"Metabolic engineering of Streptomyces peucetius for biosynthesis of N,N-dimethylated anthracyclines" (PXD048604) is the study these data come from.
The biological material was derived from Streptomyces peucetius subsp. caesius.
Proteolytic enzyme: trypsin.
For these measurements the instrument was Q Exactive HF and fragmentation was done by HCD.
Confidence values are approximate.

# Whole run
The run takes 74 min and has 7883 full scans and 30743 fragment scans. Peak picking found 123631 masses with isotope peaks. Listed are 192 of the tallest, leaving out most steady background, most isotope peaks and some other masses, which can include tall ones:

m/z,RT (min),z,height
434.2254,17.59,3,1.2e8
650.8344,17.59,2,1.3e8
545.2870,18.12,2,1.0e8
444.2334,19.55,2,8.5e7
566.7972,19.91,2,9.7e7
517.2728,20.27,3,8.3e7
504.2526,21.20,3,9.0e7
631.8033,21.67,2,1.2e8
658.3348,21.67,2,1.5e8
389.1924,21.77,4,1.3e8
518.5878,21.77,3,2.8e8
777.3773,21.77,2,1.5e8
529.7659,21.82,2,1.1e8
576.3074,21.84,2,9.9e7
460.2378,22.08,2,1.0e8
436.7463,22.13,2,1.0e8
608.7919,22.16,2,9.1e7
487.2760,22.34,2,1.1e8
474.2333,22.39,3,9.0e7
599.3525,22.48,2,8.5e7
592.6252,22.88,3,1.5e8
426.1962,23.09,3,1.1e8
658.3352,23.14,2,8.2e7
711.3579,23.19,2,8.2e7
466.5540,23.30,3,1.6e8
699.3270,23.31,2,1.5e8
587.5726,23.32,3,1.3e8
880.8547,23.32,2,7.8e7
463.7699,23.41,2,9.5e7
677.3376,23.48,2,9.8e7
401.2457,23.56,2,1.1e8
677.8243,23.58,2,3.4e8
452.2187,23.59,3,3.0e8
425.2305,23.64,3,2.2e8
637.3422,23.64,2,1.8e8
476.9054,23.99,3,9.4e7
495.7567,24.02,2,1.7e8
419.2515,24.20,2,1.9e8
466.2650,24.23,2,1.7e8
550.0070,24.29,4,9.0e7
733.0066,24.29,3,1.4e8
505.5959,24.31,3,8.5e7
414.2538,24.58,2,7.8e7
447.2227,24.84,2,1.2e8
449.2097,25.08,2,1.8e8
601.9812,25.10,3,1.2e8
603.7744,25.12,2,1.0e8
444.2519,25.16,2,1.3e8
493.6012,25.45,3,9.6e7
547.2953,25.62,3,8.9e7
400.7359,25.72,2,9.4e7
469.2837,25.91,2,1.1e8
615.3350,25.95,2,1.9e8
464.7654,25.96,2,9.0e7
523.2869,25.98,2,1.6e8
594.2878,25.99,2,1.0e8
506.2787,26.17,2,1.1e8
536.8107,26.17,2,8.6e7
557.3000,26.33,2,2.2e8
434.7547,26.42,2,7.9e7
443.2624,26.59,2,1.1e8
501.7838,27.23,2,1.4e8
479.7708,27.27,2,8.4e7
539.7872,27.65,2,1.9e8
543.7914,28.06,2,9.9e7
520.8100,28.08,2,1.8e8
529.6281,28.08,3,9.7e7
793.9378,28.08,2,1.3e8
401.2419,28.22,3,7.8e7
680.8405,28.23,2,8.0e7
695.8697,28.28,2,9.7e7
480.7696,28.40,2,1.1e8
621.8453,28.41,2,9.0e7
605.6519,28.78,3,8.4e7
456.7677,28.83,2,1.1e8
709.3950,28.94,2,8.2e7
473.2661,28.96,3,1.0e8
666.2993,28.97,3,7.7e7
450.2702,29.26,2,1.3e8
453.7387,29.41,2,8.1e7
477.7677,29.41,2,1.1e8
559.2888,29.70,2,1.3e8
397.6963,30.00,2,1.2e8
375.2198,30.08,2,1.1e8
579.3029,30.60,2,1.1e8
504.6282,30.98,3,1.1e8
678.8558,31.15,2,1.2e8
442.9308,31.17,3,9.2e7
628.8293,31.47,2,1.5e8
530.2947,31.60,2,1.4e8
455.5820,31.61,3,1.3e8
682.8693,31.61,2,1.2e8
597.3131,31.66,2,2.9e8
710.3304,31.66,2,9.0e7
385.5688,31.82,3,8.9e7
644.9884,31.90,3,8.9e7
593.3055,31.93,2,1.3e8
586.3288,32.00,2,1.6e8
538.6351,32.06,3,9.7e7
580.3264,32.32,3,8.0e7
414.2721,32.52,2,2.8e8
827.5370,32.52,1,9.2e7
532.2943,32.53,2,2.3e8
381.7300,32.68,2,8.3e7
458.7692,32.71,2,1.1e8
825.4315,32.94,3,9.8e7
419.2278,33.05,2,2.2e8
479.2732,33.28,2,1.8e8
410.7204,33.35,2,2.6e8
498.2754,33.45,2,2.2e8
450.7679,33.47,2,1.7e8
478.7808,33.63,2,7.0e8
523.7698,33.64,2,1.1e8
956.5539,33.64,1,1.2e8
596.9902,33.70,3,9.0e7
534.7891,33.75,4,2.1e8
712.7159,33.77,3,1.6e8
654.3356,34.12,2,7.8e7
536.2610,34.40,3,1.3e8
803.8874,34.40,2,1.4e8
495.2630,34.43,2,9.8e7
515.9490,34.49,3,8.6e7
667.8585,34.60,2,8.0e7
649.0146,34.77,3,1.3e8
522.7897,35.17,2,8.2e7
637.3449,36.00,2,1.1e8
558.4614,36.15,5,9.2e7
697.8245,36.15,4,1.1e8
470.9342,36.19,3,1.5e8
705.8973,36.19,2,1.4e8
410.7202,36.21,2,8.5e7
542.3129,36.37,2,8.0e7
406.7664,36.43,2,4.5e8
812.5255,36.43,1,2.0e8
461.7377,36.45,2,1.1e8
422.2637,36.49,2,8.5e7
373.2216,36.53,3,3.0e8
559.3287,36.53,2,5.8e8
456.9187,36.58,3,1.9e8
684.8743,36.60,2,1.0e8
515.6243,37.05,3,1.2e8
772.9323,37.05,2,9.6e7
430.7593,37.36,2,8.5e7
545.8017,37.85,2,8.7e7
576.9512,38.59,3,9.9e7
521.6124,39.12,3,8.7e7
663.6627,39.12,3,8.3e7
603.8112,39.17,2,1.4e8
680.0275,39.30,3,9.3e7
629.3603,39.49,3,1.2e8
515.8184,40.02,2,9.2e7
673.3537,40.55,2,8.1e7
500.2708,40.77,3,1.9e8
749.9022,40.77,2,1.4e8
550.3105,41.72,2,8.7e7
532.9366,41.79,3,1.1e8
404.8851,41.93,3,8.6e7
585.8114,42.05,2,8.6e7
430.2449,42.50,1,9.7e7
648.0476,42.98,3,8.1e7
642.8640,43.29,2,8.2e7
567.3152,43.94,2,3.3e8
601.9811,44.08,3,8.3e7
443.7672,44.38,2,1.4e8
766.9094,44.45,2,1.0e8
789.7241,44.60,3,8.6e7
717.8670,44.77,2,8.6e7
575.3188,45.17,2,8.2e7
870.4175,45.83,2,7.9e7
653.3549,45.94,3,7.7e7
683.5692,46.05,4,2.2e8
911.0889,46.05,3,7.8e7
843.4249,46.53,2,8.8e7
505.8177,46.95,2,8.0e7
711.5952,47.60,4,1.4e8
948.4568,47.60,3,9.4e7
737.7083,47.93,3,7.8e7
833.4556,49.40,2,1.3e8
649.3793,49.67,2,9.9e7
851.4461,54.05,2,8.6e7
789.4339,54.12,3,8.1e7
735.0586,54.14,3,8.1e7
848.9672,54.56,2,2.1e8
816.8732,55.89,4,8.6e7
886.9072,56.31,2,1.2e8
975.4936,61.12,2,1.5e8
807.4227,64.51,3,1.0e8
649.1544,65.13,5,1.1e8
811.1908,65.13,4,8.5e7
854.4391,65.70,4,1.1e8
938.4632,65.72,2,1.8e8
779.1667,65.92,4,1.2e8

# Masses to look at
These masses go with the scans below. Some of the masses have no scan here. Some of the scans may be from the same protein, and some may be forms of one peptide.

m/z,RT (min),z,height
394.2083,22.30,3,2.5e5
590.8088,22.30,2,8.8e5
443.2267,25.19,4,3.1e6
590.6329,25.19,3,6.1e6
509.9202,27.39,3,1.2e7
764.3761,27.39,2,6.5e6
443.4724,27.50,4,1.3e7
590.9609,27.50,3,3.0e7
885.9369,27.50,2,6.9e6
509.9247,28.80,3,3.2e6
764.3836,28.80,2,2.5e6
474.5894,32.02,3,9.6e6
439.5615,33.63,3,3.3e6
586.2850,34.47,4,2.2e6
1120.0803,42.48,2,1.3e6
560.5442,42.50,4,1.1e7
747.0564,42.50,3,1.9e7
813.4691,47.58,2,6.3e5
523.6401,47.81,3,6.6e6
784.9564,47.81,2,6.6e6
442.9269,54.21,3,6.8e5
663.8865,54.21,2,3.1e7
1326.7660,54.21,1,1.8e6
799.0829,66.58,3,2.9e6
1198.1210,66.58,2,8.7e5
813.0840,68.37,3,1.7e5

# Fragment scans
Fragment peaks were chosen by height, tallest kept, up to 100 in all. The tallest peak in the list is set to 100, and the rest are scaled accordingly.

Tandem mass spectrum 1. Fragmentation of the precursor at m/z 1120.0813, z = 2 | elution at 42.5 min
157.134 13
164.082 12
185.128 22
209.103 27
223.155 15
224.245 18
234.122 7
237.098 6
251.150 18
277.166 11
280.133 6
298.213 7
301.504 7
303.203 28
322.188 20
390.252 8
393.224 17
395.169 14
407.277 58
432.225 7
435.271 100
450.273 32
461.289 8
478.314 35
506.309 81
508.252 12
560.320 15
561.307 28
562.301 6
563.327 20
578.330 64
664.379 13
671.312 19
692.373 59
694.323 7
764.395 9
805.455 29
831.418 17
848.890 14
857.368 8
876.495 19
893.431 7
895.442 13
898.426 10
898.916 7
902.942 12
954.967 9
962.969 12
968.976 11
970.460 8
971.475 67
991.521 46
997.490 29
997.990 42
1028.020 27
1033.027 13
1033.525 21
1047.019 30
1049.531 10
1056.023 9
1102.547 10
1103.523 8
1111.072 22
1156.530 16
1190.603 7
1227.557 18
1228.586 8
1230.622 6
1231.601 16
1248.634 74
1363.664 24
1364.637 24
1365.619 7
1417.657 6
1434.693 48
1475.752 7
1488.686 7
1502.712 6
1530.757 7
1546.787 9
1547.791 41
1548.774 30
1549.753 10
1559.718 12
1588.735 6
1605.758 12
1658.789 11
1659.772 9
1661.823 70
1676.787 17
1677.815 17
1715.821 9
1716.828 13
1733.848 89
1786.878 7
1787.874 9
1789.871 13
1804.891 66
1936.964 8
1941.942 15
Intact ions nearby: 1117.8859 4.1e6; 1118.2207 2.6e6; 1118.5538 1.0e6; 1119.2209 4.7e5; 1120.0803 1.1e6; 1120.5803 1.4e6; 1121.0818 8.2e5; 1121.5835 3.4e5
Assignment: ALLHAGEIADQAREADQFGVK
Assignment confidence: almost certain, 99%
From: Dihydrolipoyl dehydrogenase (lpdA, A0ABY6I409)
Assignments:
mz,ion
435.271,b4
1733.848,y16
506.309,b5
1248.634,y11
1661.823,b16
971.475,y18 2+
1804.891,y17
578.330,y5
692.373,b7
407.277,a4
1434.693,y13
991.521,b10
997.990,b19 2+ iso1
1547.791,y14
478.314,a5
450.273,y4
1047.019,b20 2+
997.490,b19 2+
805.455,b8
303.203,y3
561.307,y5-NH3
1028.020,y19 2+
209.103,internal HA
1363.664,y12
1111.072,parent-H2O 2+
185.128,b2
322.188,internal LHA
563.327,b6
876.495,b9
251.150,internal LH
831.418,b16 2+
1231.601,y11-NH3
1941.942,y18
223.155,internal LH-CO
395.169,internal HAGE
664.379,a7
1716.828,y16-NH3
895.442,b17 2+
157.134,a2
1789.871,b17
902.942,y17 2+
962.969,y18-NH3 2+
1658.789,y15-H2O
968.976,b18 2+
1049.531,y9
1102.547,b11-NH3
1659.772,y15-NH3
764.395,y7
1715.821,y16-H2O
1787.874,y17-NH3
1546.787,b15
1936.964,b18
432.225,internal QFGV
1530.757,y14-NH3
1475.752,b14
298.213,b3
1190.603,b12
1786.878,y17-H2O
893.431,y8
1230.622,y11-H2O
1417.657,y13-NH3

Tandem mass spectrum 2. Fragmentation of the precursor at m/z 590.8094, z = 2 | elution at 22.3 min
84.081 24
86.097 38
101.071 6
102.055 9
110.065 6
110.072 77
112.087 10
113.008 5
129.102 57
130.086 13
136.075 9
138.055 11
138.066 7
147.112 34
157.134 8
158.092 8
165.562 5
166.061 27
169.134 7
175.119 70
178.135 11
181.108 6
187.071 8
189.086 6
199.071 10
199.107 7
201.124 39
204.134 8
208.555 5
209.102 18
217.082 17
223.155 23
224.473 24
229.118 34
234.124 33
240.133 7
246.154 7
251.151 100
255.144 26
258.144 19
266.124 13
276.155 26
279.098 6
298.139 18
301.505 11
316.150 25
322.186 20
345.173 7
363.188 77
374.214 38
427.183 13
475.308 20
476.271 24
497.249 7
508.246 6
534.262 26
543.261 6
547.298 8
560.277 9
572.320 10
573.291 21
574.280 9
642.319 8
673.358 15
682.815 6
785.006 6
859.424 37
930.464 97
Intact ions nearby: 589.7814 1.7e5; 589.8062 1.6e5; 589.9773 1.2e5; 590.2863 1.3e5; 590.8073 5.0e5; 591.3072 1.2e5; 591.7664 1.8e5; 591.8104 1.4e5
Assignment: LHAGEIADQAR
Assignment confidence: almost certain, 99%
From: Dihydrolipoyl dehydrogenase (lpdA, A0ABY6I409)
Assignments:
mz,ion
251.151,b2
930.464,y9
110.072,H immonium
175.119,y1
374.214,y3
86.097,L/I immonium
859.424,y8
534.262,y10 2+
223.155,a2
322.186,b3
209.102,internal HA
673.358,y6
266.124,internal HAG
112.087,R-NH3 immonium
102.055,E immonium
560.277,y5
158.092,y1-NH3
187.071,internal GE
246.154,y2
543.261,y5-NH3
181.108,internal HA-CO
101.071,Q immonium
508.246,b5

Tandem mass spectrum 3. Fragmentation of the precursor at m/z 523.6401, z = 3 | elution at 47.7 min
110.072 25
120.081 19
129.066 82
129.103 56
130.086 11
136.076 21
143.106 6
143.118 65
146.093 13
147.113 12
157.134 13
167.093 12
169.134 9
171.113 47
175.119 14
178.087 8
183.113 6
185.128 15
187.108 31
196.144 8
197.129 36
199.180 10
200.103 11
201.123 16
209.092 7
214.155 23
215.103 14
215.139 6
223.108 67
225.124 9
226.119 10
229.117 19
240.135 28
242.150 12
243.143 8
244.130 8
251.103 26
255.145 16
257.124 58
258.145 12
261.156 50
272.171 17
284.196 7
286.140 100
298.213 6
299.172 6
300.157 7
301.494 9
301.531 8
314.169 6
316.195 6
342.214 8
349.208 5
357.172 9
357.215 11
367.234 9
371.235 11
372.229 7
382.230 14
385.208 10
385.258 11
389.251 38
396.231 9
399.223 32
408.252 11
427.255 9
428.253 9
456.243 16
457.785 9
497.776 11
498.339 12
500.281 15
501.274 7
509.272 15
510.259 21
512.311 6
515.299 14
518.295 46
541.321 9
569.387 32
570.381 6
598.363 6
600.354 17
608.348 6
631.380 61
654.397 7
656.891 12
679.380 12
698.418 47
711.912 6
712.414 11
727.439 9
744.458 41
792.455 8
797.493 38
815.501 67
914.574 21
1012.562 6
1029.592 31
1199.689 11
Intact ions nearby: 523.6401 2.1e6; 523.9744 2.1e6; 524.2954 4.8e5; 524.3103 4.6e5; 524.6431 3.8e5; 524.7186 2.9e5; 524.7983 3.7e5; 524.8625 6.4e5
Assignment: GAQLGLDVALIEKNK
Assignment confidence: almost certain, 99%
From: Dihydrolipoyl dehydrogenase (lpdA, A0ABY6I409)
Assignments:
mz,ion
286.140,internal GLD
129.066,b2
815.501,y7
631.380,y5
257.124,b3
129.103,y1-H2O
261.156,y2
518.295,y4
744.458,y6
389.251,y3
797.493,y7-H2O
399.223,internal LGLD
1029.592,y9
914.574,y8
600.354,y11 2+
500.281,y4-H2O
515.299,y9 2+
147.113,y1
656.891,y12 2+
712.414,y13-NH3 2+
1199.689,y11
130.086,y1-NH3
408.252,y7 2+
385.208,internal GLDV
427.255,internal ALIE
457.785,y8 2+
727.439,y6-NH3
244.130,y2-NH3
501.274,y4-NH3
372.229,y3-NH3
284.196,internal LGL
1012.562,y9-NH3
298.213,internal ALI
711.912,b14 2+
316.195,y5 2+
299.172,internal QLG

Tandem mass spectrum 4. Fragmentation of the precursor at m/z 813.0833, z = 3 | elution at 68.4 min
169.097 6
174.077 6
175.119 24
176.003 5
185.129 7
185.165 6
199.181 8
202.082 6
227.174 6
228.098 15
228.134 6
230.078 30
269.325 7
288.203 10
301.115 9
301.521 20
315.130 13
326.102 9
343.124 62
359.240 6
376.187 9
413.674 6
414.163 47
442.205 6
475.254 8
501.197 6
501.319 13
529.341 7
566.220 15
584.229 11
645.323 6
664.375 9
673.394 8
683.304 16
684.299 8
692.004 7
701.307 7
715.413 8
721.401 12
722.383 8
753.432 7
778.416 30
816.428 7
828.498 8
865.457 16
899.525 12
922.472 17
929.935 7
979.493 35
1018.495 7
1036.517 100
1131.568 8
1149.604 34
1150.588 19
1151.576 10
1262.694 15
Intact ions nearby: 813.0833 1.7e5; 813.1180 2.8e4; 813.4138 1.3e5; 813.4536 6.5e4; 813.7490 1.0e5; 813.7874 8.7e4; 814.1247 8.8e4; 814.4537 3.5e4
Assignment: (+42.01)-ANDASTVFDLVILGGGSGGYAAALR
Assignment confidence: almost certain, 99%
From: Dihydrolipoyl dehydrogenase (lpdA, A0ABY6I409)
Assignments:
mz,ion
1036.517,y12
343.124,b3
414.163,b4
979.493,y11
1149.604,y13
230.078,internal ND
778.416,y8
175.119,y1
922.472,y10
865.457,y9
683.304,b7-H2O
1262.694,y14
228.098,b2
501.319,y5
315.130,a3
721.401,y7
584.229,b6-H2O
288.203,y2
664.375,y6
301.115,internal NDA
376.187,internal FDL
326.102,b3-NH3
199.181,internal IL-CO
1131.568,y13-H2O
475.254,internal VFDL
701.307,b7
185.129,internal AL
1018.495,y12-H2O
202.082,internal GGS
228.134,internal LGG
501.197,b5
359.240,y3
227.174,internal IL
Probably co-isolated: AGIPMNVPALTINKVC(+57.02)LSGLDAIALADQLIR (4+), giving y4 529.341, y6 715.413, y7 828.498, y8 899.525

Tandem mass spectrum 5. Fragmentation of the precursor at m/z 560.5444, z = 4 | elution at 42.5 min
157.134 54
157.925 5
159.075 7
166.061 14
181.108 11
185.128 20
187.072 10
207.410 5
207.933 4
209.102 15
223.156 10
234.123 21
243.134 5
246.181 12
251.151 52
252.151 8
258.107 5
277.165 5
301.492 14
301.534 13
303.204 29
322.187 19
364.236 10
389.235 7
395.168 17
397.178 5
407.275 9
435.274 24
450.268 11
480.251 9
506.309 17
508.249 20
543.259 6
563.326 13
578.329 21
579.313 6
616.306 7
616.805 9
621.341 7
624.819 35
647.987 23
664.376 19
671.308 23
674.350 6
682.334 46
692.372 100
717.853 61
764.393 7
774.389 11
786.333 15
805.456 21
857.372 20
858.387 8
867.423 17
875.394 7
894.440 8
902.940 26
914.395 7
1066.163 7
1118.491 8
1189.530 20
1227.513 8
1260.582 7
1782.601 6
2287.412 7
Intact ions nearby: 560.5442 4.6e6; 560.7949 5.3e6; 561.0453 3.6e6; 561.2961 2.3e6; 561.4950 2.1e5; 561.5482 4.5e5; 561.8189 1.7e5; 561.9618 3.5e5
The same neutral mass as scan 1, at another charge and at about the same time. Recurring here: that scan's b6, b7, b8, y3, y4, y5, y7 and y17 2+.
Assignment: ALLHAGEIADQAREADQFGVK
Assignment confidence: almost certain, 99%
From: Dihydrolipoyl dehydrogenase (lpdA, A0ABY6I409)
Assignments:
mz,ion
692.372,b7
717.853,y13 2+
157.134,a2
251.151,internal LH
682.334,y12 2+
624.819,y11 2+
303.204,y3
902.940,y17 2+
435.274,b4
647.987,y18 3+
805.456,b8
578.329,y5
185.128,b2
322.187,internal LHA
664.376,a7
395.168,internal HAGE
867.423,y16 2+
506.309,b5
209.102,internal HA
563.326,b6
246.181,y2
181.108,internal HA-CO
450.268,y4
774.389,y14 2+
364.236,internal LLH
223.156,internal LH-CO
187.072,internal GE
407.275,a4
616.805,y11-NH3 2+ iso1
894.440,y17-NH3 2+
159.075,internal GE-CO
764.393,y7
616.306,y11-NH3 2+
258.107,internal AGE
243.134,internal EI

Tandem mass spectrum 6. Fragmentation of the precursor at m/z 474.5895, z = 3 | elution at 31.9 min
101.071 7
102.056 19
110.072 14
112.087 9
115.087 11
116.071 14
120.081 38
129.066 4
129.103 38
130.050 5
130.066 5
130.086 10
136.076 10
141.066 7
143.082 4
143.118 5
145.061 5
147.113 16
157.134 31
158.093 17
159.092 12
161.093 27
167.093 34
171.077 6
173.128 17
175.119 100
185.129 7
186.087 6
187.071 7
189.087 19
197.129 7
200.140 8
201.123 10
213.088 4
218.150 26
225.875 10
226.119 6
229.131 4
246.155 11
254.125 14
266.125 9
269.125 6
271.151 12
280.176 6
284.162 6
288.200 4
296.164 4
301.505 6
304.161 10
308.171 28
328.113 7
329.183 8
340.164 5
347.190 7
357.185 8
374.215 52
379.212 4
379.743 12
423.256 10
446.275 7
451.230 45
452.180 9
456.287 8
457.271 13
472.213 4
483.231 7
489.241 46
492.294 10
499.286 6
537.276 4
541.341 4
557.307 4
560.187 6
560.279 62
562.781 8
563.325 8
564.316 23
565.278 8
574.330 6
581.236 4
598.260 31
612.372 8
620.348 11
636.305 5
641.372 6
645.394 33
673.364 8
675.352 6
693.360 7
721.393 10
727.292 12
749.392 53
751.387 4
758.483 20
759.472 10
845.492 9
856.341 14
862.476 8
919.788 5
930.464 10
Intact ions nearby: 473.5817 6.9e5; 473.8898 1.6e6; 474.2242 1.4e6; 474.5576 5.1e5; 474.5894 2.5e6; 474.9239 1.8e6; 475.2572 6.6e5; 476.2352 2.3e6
Against scan 2, this peptide measures about 241.14 Da heavier. The peaks in common include scan 2's y1, y2, y3, y5, y6 and y9. Moved by the same mass: scan 2's b2 to 492.294 (b4 here), b3 to 563.325 (b5 here), b5 to 749.392 (b7 here).
Assignment: ALLH(+57.02)AGEIADQAR
Assignment confidence: more likely than not, 75%
Close rivals: (+57.02)-ALLHAGEIADQAR [less likely, 15%]
Too few site-determining ions to place the modification firmly.
From: Dihydrolipoyl dehydrogenase (lpdA, A0ABY6I409)
Assignments for the first candidate:
mz,ion
175.119,y1
560.279,y5
749.392,b7
374.215,y3
489.241,y4
157.134,a2
102.056,E immonium
158.093,y1-NH3
110.072,H immonium
620.348,b6
246.155,y2
492.294,b4
930.464,y9
112.087,R-NH3 immonium
563.325,b5
357.185,y3-NH3
862.476,b8
562.781,y10 2+
673.364,y6
101.071,Q immonium
185.129,b2
379.212,internal LH(+57.02)A
472.213,y4-NH3
229.131,y2-NH3

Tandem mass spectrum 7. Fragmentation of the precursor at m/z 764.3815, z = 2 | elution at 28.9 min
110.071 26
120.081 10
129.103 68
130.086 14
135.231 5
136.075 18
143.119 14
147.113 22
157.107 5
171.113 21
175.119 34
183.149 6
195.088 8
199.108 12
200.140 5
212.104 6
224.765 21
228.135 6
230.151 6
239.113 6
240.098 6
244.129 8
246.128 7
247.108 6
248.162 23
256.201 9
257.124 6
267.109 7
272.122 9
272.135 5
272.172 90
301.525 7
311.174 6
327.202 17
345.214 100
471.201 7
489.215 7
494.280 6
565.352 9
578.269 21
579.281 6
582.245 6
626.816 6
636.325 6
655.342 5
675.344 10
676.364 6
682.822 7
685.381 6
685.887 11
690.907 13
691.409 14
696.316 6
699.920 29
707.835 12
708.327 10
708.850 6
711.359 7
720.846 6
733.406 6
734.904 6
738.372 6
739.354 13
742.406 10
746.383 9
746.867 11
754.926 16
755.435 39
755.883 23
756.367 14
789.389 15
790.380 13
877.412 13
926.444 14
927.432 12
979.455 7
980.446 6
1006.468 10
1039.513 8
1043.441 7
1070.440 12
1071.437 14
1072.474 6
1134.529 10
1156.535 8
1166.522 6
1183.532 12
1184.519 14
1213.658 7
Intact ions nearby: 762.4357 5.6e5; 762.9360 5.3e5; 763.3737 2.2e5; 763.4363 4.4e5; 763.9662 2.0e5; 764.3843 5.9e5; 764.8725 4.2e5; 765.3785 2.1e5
Assignment: LGGTC(+57.02)LHNGC(+57.02)IPTK
Assignment confidence: highly likely, 90%
From: Dihydrolipoyl dehydrogenase (lpdA, A0ABY6I409)
Assignments:
mz,ion
345.214,y3
129.103,y1-H2O
110.071,H immonium
248.162,y2
147.113,y1
171.113,b2
327.202,y3-H2O
789.389,y7
1071.437,b10 iso1
926.444,y8
130.086,y1-NH3
143.119,a2
739.354,b7
707.835,y13 2+
1070.440,b10
1183.532,b11
675.344,y6
711.359,a7
489.215,b5
471.201,b5-H2O
1166.522,b11-NH3
228.135,b3
311.174,b4-H2O
230.151,y2-H2O
200.140,a3

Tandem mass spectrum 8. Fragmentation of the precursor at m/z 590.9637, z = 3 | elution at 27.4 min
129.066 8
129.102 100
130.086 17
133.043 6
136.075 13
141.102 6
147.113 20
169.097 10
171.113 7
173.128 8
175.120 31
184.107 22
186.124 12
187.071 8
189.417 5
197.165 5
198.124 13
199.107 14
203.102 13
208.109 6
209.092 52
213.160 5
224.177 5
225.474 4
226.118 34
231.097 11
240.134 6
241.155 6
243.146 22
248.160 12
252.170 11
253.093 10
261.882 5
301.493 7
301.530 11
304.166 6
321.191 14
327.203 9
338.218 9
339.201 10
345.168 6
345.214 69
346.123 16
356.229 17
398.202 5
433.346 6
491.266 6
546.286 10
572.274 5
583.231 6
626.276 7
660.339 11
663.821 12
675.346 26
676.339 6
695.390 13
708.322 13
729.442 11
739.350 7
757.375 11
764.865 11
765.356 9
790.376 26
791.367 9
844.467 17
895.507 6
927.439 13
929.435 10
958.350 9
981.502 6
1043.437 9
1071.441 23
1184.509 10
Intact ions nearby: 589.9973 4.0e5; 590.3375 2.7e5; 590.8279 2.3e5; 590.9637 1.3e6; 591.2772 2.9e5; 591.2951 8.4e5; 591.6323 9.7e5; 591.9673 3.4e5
Compared with scan 7, this peptide measures about 243.12 Da heavier. Shared peaks include that scan's y1, y2, y3 and y6.
Assignment: NKLGGTC(+57.02)LHN(+0.98)GC(+57.02)IPTK
Assignment confidence: almost certain, 98%
From: Dihydrolipoyl dehydrogenase (lpdA, A0ABY6I409)
Assignments:
mz,ion
129.102,y1-H2O
345.214,y3
226.118,b2-NH3
675.346,y6
790.376,y7
243.146,b2
147.113,y1
356.229,b3
130.086,y1-NH3
927.439,y8
198.124,b4-H2O 2+
708.322,y13 2+
248.160,y2
764.865,y14 2+
339.201,b3-NH3
327.203,y3-H2O
338.218,b3-H2O
981.502,b9
133.043,C(cam) immonium

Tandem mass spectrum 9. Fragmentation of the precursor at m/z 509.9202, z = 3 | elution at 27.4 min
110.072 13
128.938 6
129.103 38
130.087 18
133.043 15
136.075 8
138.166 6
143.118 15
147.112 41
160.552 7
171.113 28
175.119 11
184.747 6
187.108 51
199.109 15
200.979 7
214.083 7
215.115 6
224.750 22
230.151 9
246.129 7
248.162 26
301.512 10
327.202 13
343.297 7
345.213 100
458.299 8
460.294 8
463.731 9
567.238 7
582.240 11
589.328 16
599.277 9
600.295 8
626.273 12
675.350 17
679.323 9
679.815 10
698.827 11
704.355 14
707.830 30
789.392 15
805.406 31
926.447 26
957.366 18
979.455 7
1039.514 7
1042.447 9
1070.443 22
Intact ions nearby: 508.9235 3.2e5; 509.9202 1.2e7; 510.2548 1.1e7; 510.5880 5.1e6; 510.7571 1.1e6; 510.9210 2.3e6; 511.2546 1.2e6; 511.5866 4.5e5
Same neutral mass as scan 7, at another charge. Recurring here: that scan's b10, y1, y2, y3, y6, y7, y8 and y13 2+.
Assignment: LGGTC(+57.02)LHNGC(+57.02)IPTK
Assignment confidence: almost certain, 99%
From: Dihydrolipoyl dehydrogenase (lpdA, A0ABY6I409)
Assignments:
mz,ion
345.213,y3
147.112,y1
129.103,y1-H2O
707.830,y13 2+
171.113,b2
248.162,y2
926.447,y8
1070.443,b10
130.087,y1-NH3
675.350,y6
199.109,internal PT
789.392,y7
143.118,a2
133.043,C(cam) immonium
327.202,y3-H2O
110.072,H immonium
698.827,y13-H2O 2+
230.151,y2-H2O
679.323,y12 2+
463.731,y8 2+
600.295,y10 2+
458.299,y4

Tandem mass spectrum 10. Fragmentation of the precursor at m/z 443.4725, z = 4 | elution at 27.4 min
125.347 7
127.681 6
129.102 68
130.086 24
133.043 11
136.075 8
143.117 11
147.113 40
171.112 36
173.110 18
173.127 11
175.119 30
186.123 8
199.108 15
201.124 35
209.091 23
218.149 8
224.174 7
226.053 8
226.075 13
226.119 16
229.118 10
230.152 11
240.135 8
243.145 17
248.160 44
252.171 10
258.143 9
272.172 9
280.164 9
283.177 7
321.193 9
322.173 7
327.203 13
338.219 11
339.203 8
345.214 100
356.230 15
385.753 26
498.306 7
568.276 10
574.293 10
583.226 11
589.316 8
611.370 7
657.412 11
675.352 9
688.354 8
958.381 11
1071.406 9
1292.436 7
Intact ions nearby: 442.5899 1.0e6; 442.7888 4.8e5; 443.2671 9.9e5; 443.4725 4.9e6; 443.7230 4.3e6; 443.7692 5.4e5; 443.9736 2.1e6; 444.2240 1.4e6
Same neutral mass as scan 8, at another charge and at about the same time. Shared peaks include that scan's b2, b3, y1, y2, y3 and y6.
Assignment: NKLGGTC(+57.02)LHN(+0.98)GC(+57.02)IPTK
Assignment confidence: highly likely, 90%
From: Dihydrolipoyl dehydrogenase (lpdA, A0ABY6I409)
Assignments:
mz,ion
345.214,y3
129.102,y1-H2O
248.160,y2
147.113,y1
171.112,internal LG
130.086,y1-NH3
173.110,y3 2+
243.145,b2
226.119,b2-NH3
199.108,internal PT
356.230,b3
327.203,y3-H2O
143.117,internal LG-CO
230.152,y2-H2O
133.043,C(cam) immonium
338.219,b3-H2O
568.276,b11-H2O 2+
675.352,y6
339.203,b3-NH3

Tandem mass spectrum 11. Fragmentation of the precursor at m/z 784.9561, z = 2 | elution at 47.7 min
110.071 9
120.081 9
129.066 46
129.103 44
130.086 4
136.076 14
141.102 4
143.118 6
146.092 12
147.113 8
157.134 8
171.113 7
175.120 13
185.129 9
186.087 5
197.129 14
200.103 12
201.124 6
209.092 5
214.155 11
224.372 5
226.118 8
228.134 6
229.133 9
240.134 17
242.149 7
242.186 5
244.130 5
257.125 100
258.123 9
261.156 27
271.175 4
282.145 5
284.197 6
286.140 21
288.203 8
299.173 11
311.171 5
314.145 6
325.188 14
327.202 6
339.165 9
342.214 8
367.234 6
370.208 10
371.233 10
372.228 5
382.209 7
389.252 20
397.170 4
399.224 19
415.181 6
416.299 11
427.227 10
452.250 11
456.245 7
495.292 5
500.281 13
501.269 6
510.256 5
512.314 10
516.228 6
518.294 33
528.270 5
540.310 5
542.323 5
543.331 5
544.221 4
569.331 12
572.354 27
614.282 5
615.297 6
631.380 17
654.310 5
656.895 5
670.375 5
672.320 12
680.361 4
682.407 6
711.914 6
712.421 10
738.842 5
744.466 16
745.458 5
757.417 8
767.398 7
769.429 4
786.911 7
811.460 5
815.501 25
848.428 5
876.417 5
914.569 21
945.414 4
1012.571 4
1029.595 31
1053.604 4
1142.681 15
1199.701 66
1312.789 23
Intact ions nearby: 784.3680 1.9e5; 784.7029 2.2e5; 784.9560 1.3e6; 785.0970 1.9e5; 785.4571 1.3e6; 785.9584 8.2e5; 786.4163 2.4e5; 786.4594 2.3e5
The same neutral mass as scan 3, at another charge and at about the same time. Shared peaks include that scan's y4, y5, y6, y7, y8, y9, y11 and y12 2+.
Assignment: GAQLGLDVALIEKNK
Assignment confidence: almost certain, 99%
From: Dihydrolipoyl dehydrogenase (lpdA, A0ABY6I409)
Assignments:
mz,ion
257.125,b3
1199.701,y11
129.066,b2
129.103,y1-H2O
518.294,y4
1029.595,y9
261.156,y2
815.501,y7
1312.789,y12
286.140,internal GLD
914.569,y8
389.252,y3
399.224,internal LGLD
631.380,y5
744.466,y6
1142.681,y10
500.281,y4-H2O
200.103,internal AQ
214.155,internal QL-CO
299.173,internal QLG
370.208,b4
427.227,b5
712.421,y13-NH3 2+
185.129,internal AL
229.133,a3
342.214,a4
157.134,internal AL-CO
147.113,y1
242.149,internal QL
171.113,internal LG
501.269,y4-NH3
284.197,internal LGL
143.118,internal LG-CO
372.228,y3-NH3
656.895,y12 2+
540.310,b6
244.130,y2-NH3
1012.571,y9-NH3
130.086,y1-NH3

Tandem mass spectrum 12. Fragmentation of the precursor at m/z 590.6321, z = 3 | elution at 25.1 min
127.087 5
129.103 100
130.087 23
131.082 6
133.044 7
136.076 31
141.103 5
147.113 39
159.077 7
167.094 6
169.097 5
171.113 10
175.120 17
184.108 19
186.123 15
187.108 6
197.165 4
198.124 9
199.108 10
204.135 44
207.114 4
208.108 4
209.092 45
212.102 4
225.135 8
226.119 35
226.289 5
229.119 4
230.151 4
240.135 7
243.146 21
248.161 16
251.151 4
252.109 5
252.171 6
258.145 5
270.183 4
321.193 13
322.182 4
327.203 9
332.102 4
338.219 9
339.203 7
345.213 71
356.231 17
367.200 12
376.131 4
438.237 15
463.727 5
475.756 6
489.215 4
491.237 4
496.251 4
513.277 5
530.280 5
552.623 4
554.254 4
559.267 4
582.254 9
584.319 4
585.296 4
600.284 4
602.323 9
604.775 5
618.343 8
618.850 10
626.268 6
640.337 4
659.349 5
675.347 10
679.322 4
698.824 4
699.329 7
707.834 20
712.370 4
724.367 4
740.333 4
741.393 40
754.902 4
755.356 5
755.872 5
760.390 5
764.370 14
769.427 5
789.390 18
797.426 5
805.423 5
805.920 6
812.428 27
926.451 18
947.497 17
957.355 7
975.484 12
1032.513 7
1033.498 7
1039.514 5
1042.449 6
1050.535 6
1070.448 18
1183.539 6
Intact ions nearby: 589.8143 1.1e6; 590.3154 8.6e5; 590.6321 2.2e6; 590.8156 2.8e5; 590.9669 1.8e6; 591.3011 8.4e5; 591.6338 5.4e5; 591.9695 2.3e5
Against scan 10, this peptide measures about 0.99 Da lighter. Recurring here: scan 10's b2, b3, y1, y2, y3 and y6.
Assignment: NKLGGTC(+57.02)LHNGC(+57.02)IPTK
Assignment confidence: almost certain, 99%
From: Dihydrolipoyl dehydrogenase (lpdA, A0ABY6I409)
Assignments:
mz,ion
129.103,y1-H2O
345.213,y3
147.113,y1
226.119,b2-NH3
130.087,y1-NH3
243.146,b2
707.834,y13 2+
926.451,y8
789.390,y7
356.231,b3
248.161,y2
764.370,y14 2+
675.347,y6
327.203,y3-H2O
198.124,b4-H2O 2+
338.219,b3-H2O
225.135,b2-H2O
339.203,b3-NH3
699.329,y13-NH3 2+
133.044,C(cam) immonium
755.356,y14-H2O 2+
463.727,y8 2+
755.872,y14-NH3 2+
230.151,y2-H2O
679.322,y12 2+
698.824,y13-H2O 2+
376.131,internal GGTC(+57.02)
332.102,internal NGC(+57.02)
600.284,y10 2+

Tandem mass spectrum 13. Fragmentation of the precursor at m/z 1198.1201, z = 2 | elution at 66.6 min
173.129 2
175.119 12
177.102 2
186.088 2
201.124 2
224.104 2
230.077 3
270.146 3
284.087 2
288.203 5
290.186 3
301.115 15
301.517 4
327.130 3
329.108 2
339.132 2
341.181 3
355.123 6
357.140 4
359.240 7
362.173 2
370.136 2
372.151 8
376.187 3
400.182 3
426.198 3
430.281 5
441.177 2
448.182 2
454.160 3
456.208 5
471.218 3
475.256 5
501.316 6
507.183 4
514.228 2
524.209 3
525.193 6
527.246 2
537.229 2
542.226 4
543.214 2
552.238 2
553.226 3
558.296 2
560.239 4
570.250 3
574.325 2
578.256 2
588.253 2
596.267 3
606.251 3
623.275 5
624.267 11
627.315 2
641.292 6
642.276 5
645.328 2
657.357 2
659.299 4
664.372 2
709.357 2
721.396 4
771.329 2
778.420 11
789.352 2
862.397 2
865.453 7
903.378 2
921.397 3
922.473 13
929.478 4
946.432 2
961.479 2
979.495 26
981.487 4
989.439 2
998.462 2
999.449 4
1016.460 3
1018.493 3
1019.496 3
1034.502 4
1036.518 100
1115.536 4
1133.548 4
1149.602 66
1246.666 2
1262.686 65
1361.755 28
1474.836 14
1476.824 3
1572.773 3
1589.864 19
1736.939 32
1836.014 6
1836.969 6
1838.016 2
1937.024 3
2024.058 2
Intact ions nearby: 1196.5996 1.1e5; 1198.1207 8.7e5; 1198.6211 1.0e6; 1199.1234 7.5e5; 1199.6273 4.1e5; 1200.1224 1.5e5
Compared with scan 4, this peptide measures about 42.00 Da lighter. Shared peaks include that scan's y7, y8, y9, y10, y11, y12, y13 and y14. Moved by the same mass: scan 4's b3 to 301.115, b4 to 372.151, b7 to 659.299.
Assignment: ANDASTVFDLVILGGGSGGYAAALR
Assignment confidence: almost certain, 99%
From: Dihydrolipoyl dehydrogenase (lpdA, A0ABY6I409)
Assignments:
mz,ion
1036.518,y12
1149.602,y13
1262.686,y14
1736.939,y18
1361.755,y15
979.495,y11
1589.864,y17
301.115,b3
1474.836,y16
922.473,y10
175.119,y1
778.420,y8
372.151,b4
359.240,y3
865.453,y9
641.292,b7-H2O
1836.014,y19
355.123,b4-NH3
501.316,y5
430.281,y4
475.256,internal VFDL
642.276,b7-NH3
288.203,y2
542.226,b6-H2O
659.299,b7
721.396,y7
1115.536,b11-H2O
1133.548,b11
1016.460,b10-H2O
1019.496,y12-NH3
376.187,internal FDL
921.397,b9
230.077,internal ND
284.087,b3-NH3
362.173,internal VFD
664.372,y6
186.088,b2
201.124,internal TV
173.129,internal TV-CO
961.479,y11-H2O
903.378,b9-H2O
441.177,b5-H2O

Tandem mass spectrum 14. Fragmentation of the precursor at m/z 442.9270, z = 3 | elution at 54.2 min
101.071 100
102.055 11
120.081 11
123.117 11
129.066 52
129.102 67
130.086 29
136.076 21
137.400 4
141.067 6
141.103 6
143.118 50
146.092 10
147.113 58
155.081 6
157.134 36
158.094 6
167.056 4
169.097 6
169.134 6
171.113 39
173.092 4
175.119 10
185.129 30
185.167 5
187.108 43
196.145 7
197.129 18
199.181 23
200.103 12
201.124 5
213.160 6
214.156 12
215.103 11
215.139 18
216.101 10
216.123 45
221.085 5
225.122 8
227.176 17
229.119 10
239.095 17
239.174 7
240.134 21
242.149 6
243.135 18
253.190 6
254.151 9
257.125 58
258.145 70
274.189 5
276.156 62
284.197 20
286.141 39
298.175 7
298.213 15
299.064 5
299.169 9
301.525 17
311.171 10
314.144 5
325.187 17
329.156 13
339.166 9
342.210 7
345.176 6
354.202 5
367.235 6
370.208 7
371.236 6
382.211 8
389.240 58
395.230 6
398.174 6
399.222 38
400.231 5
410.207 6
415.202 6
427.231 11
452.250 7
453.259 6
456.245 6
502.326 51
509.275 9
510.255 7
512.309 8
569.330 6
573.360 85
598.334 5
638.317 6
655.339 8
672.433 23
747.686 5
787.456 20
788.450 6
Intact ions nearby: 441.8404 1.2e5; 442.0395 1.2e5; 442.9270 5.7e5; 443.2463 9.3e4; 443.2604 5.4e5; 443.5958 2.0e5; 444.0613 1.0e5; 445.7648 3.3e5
Relative to scan 11, the neutral mass is about 242.14 Da lighter. The peaks in common include that scan's b2, b3, b4, b5 and y1. Shifted by that mass: scan 11's y4 to 276.156 (y2 here), y5 to 389.240 (y3 here), y6 to 502.326 (y4 here), y7 to 573.360 (y5 here), y8 to 672.433 (y6 here).
Assignment: GAQLGLDVALIEK
Assignment confidence: almost certain, 99%
From: Dihydrolipoyl dehydrogenase (lpdA, A0ABY6I409)
Assignments:
mz,ion
101.071,a2
573.360,y5
258.145,y2-H2O
129.102,y1-H2O
276.156,y2
389.240,y3
147.113,y1
257.125,b3
129.066,b2
502.326,y4
143.118,internal LG-CO
187.108,internal DV-CO
171.113,internal LG
286.141,internal GLD
399.222,internal LGLD
157.134,internal AL-CO
185.129,internal AL
130.086,y1-NH3
672.433,y6
199.181,internal LI-CO
787.456,y7
284.197,internal LGL
243.135,internal IE
215.139,internal IE-CO
227.176,internal LI
298.213,internal ALI
214.156,internal QL-CO
200.103,internal AQ
215.103,internal DV
102.055,E immonium
427.231,b5
229.119,internal LD
299.169,internal QLG
655.339,b7
225.122,internal IE-H2O
370.208,b4
242.149,internal QL
638.317,b7-NH3
410.207,b5-NH3
201.124,internal LD-CO

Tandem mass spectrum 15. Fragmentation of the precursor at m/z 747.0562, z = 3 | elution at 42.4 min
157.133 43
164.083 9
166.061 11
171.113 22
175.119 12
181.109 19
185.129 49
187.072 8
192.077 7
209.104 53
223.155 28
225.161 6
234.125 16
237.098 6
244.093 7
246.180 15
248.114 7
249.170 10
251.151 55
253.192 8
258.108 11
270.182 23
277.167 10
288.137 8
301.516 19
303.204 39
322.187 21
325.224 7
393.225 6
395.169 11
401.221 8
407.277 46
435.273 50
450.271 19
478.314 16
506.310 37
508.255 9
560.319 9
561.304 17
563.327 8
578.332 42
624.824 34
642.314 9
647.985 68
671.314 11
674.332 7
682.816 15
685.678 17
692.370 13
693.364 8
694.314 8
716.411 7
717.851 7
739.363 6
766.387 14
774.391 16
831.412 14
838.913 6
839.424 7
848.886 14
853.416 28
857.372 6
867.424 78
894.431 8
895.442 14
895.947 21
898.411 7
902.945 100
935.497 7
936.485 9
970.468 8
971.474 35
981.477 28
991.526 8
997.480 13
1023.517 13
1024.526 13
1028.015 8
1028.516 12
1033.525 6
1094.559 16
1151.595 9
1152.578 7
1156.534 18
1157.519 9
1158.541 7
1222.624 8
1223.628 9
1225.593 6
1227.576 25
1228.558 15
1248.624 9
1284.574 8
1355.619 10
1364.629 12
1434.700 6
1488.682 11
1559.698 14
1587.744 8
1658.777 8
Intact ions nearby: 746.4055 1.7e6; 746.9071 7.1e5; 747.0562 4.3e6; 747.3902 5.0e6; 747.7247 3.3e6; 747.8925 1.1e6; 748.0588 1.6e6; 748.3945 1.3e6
Same neutral mass as scan 1, at another charge and at about the same time. The peaks in common include that scan's y3, y4, y5, y11, y13, y17 2+, y18 2+ and y19 2+.
Assignment: ALLHAGEIADQAREADQFGVK
Assignment confidence: almost certain, 99%
From: Dihydrolipoyl dehydrogenase (lpdA, A0ABY6I409)
Assignments:
mz,ion
902.945,y17 2+
867.424,y16 2+
647.985,y18 3+
251.151,internal LH
209.104,internal HA
435.273,b4
185.129,b2
407.277,a4
157.133,a2
578.332,y5
303.204,y3
506.310,b5
971.474,y18 2+
624.824,y11 2+
223.155,internal LH-CO
322.187,internal LHA
895.947,b17 2+ iso1
450.271,y4
181.109,internal HA-CO
685.678,y19 3+
561.304,y5-NH3
774.391,y14 2+
478.314,a5
246.180,y2
831.412,b16 2+
895.442,b17 2+
692.370,b7
997.480,b19 2+
1028.516,y19 2+ iso1
258.108,internal AGE
395.169,internal HAGE
1248.624,y11
693.364,y6
1028.015,y19 2+
563.327,b6
991.526,b10
187.072,internal GE
894.431,y17-NH3 2+
244.093,internal DQ
717.851,y13 2+
838.913,y15 2+
1434.700,y13

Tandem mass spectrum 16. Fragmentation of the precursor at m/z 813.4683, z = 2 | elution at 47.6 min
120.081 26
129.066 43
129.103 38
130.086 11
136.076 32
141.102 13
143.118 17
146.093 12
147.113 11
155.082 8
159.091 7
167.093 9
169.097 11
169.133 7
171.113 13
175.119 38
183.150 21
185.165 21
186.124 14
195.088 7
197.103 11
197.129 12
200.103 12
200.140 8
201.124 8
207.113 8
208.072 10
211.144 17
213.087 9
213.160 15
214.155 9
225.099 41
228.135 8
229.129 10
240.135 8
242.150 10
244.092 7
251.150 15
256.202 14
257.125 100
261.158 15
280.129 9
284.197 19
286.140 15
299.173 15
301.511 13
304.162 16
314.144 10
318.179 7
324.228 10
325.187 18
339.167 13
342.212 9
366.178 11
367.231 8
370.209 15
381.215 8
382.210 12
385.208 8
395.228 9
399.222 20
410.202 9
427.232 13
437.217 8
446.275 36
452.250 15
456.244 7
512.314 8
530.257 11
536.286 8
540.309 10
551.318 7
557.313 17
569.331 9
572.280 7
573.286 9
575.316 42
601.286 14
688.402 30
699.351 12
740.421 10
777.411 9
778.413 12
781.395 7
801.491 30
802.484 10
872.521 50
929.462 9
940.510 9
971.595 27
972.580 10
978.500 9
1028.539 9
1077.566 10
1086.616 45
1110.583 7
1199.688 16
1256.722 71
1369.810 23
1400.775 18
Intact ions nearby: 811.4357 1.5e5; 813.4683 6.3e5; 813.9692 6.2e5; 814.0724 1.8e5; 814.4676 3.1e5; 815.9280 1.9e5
Compared with scan 3, this peptide measures about 57.02 Da heavier. Shared peaks include scan 3's b2, b3, y1 and y2. Moved by the same mass, divided by the ion's charge: that scan's b14 2+ to 740.421, y3 to 446.275, y4 to 575.316, y5 to 688.402, y6 to 801.491.
Assignment: GAQLGLDVALIEK(+57.02)NK
Assignment confidence: more likely than not, 75%
From: Dihydrolipoyl dehydrogenase (lpdA, A0ABY6I409), if the peptide is right
Assignments:
mz,ion
257.125,b3
1256.722,y11
872.521,y7
1086.616,y9
129.066,b2
575.316,y4
129.103,y1-H2O
446.275,y3
801.491,y6
688.402,y5
971.595,y8
1369.810,y12
399.222,internal LGLD
284.197,internal LGL
557.313,y4-H2O
1199.688,y10
299.173,internal QLG
370.209,b4
261.158,y2
286.140,internal GLD
427.232,b5
130.086,y1-NH3
147.113,y1
740.421,b14 2+
229.129,a3
540.309,b6
342.212,a4
410.202,b5-NH3
385.208,internal GLDV

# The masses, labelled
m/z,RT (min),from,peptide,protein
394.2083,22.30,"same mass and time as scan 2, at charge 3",LHAGEIADQAR,lpdA
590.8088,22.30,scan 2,LHAGEIADQAR,lpdA
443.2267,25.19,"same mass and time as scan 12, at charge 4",NKLGGTC(+57.02)LHNGC(+57.02)IPTK,lpdA
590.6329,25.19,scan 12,NKLGGTC(+57.02)LHNGC(+57.02)IPTK,lpdA
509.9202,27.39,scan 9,LGGTC(+57.02)LHNGC(+57.02)IPTK,lpdA
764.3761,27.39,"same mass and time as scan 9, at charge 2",LGGTC(+57.02)LHNGC(+57.02)IPTK,lpdA
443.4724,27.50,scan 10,NKLGGTC(+57.02)LHN(+0.98)GC(+57.02)IPTK,lpdA
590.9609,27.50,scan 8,NKLGGTC(+57.02)LHN(+0.98)GC(+57.02)IPTK,lpdA
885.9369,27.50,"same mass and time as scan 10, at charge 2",NKLGGTC(+57.02)LHN(+0.98)GC(+57.02)IPTK,lpdA
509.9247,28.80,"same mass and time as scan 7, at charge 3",LGGTC(+57.02)LHNGC(+57.02)IPTK,lpdA
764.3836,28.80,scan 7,LGGTC(+57.02)LHNGC(+57.02)IPTK,lpdA
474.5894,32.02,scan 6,ALLH(+57.02)AGEIADQAR (site uncertain),lpdA
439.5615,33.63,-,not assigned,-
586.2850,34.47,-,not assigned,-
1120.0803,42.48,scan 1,ALLHAGEIADQAREADQFGVK,lpdA
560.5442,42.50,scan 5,ALLHAGEIADQAREADQFGVK,lpdA
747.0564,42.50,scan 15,ALLHAGEIADQAREADQFGVK,lpdA
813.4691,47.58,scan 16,GAQLGLDVALIEK(+57.02)NK (uncertain),"lpdA, if the peptide is right"
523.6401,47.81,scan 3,GAQLGLDVALIEKNK,lpdA
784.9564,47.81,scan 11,GAQLGLDVALIEKNK,lpdA
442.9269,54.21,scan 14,GAQLGLDVALIEK,lpdA
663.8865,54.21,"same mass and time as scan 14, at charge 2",GAQLGLDVALIEK,lpdA
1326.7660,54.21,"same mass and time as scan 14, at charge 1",GAQLGLDVALIEK,lpdA
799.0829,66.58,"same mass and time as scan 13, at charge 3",ANDASTVFDLVILGGGSGGYAAALR,lpdA
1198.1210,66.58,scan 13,ANDASTVFDLVILGGGSGGYAAALR,lpdA
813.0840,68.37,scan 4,(+42.01)-ANDASTVFDLVILGGGSGGYAAALR,lpdA

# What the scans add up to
- Scans 1, 2, 3, 4, 5, 6, 7, 8, 9, 10, 11, 12, 13, 14 and 15: 8 peptides of Dihydrolipoyl dehydrogenase (lpdA, A0ABY6I409). These scans cover residues 2-76 of its 462 residues. Scan 16 may belong here too.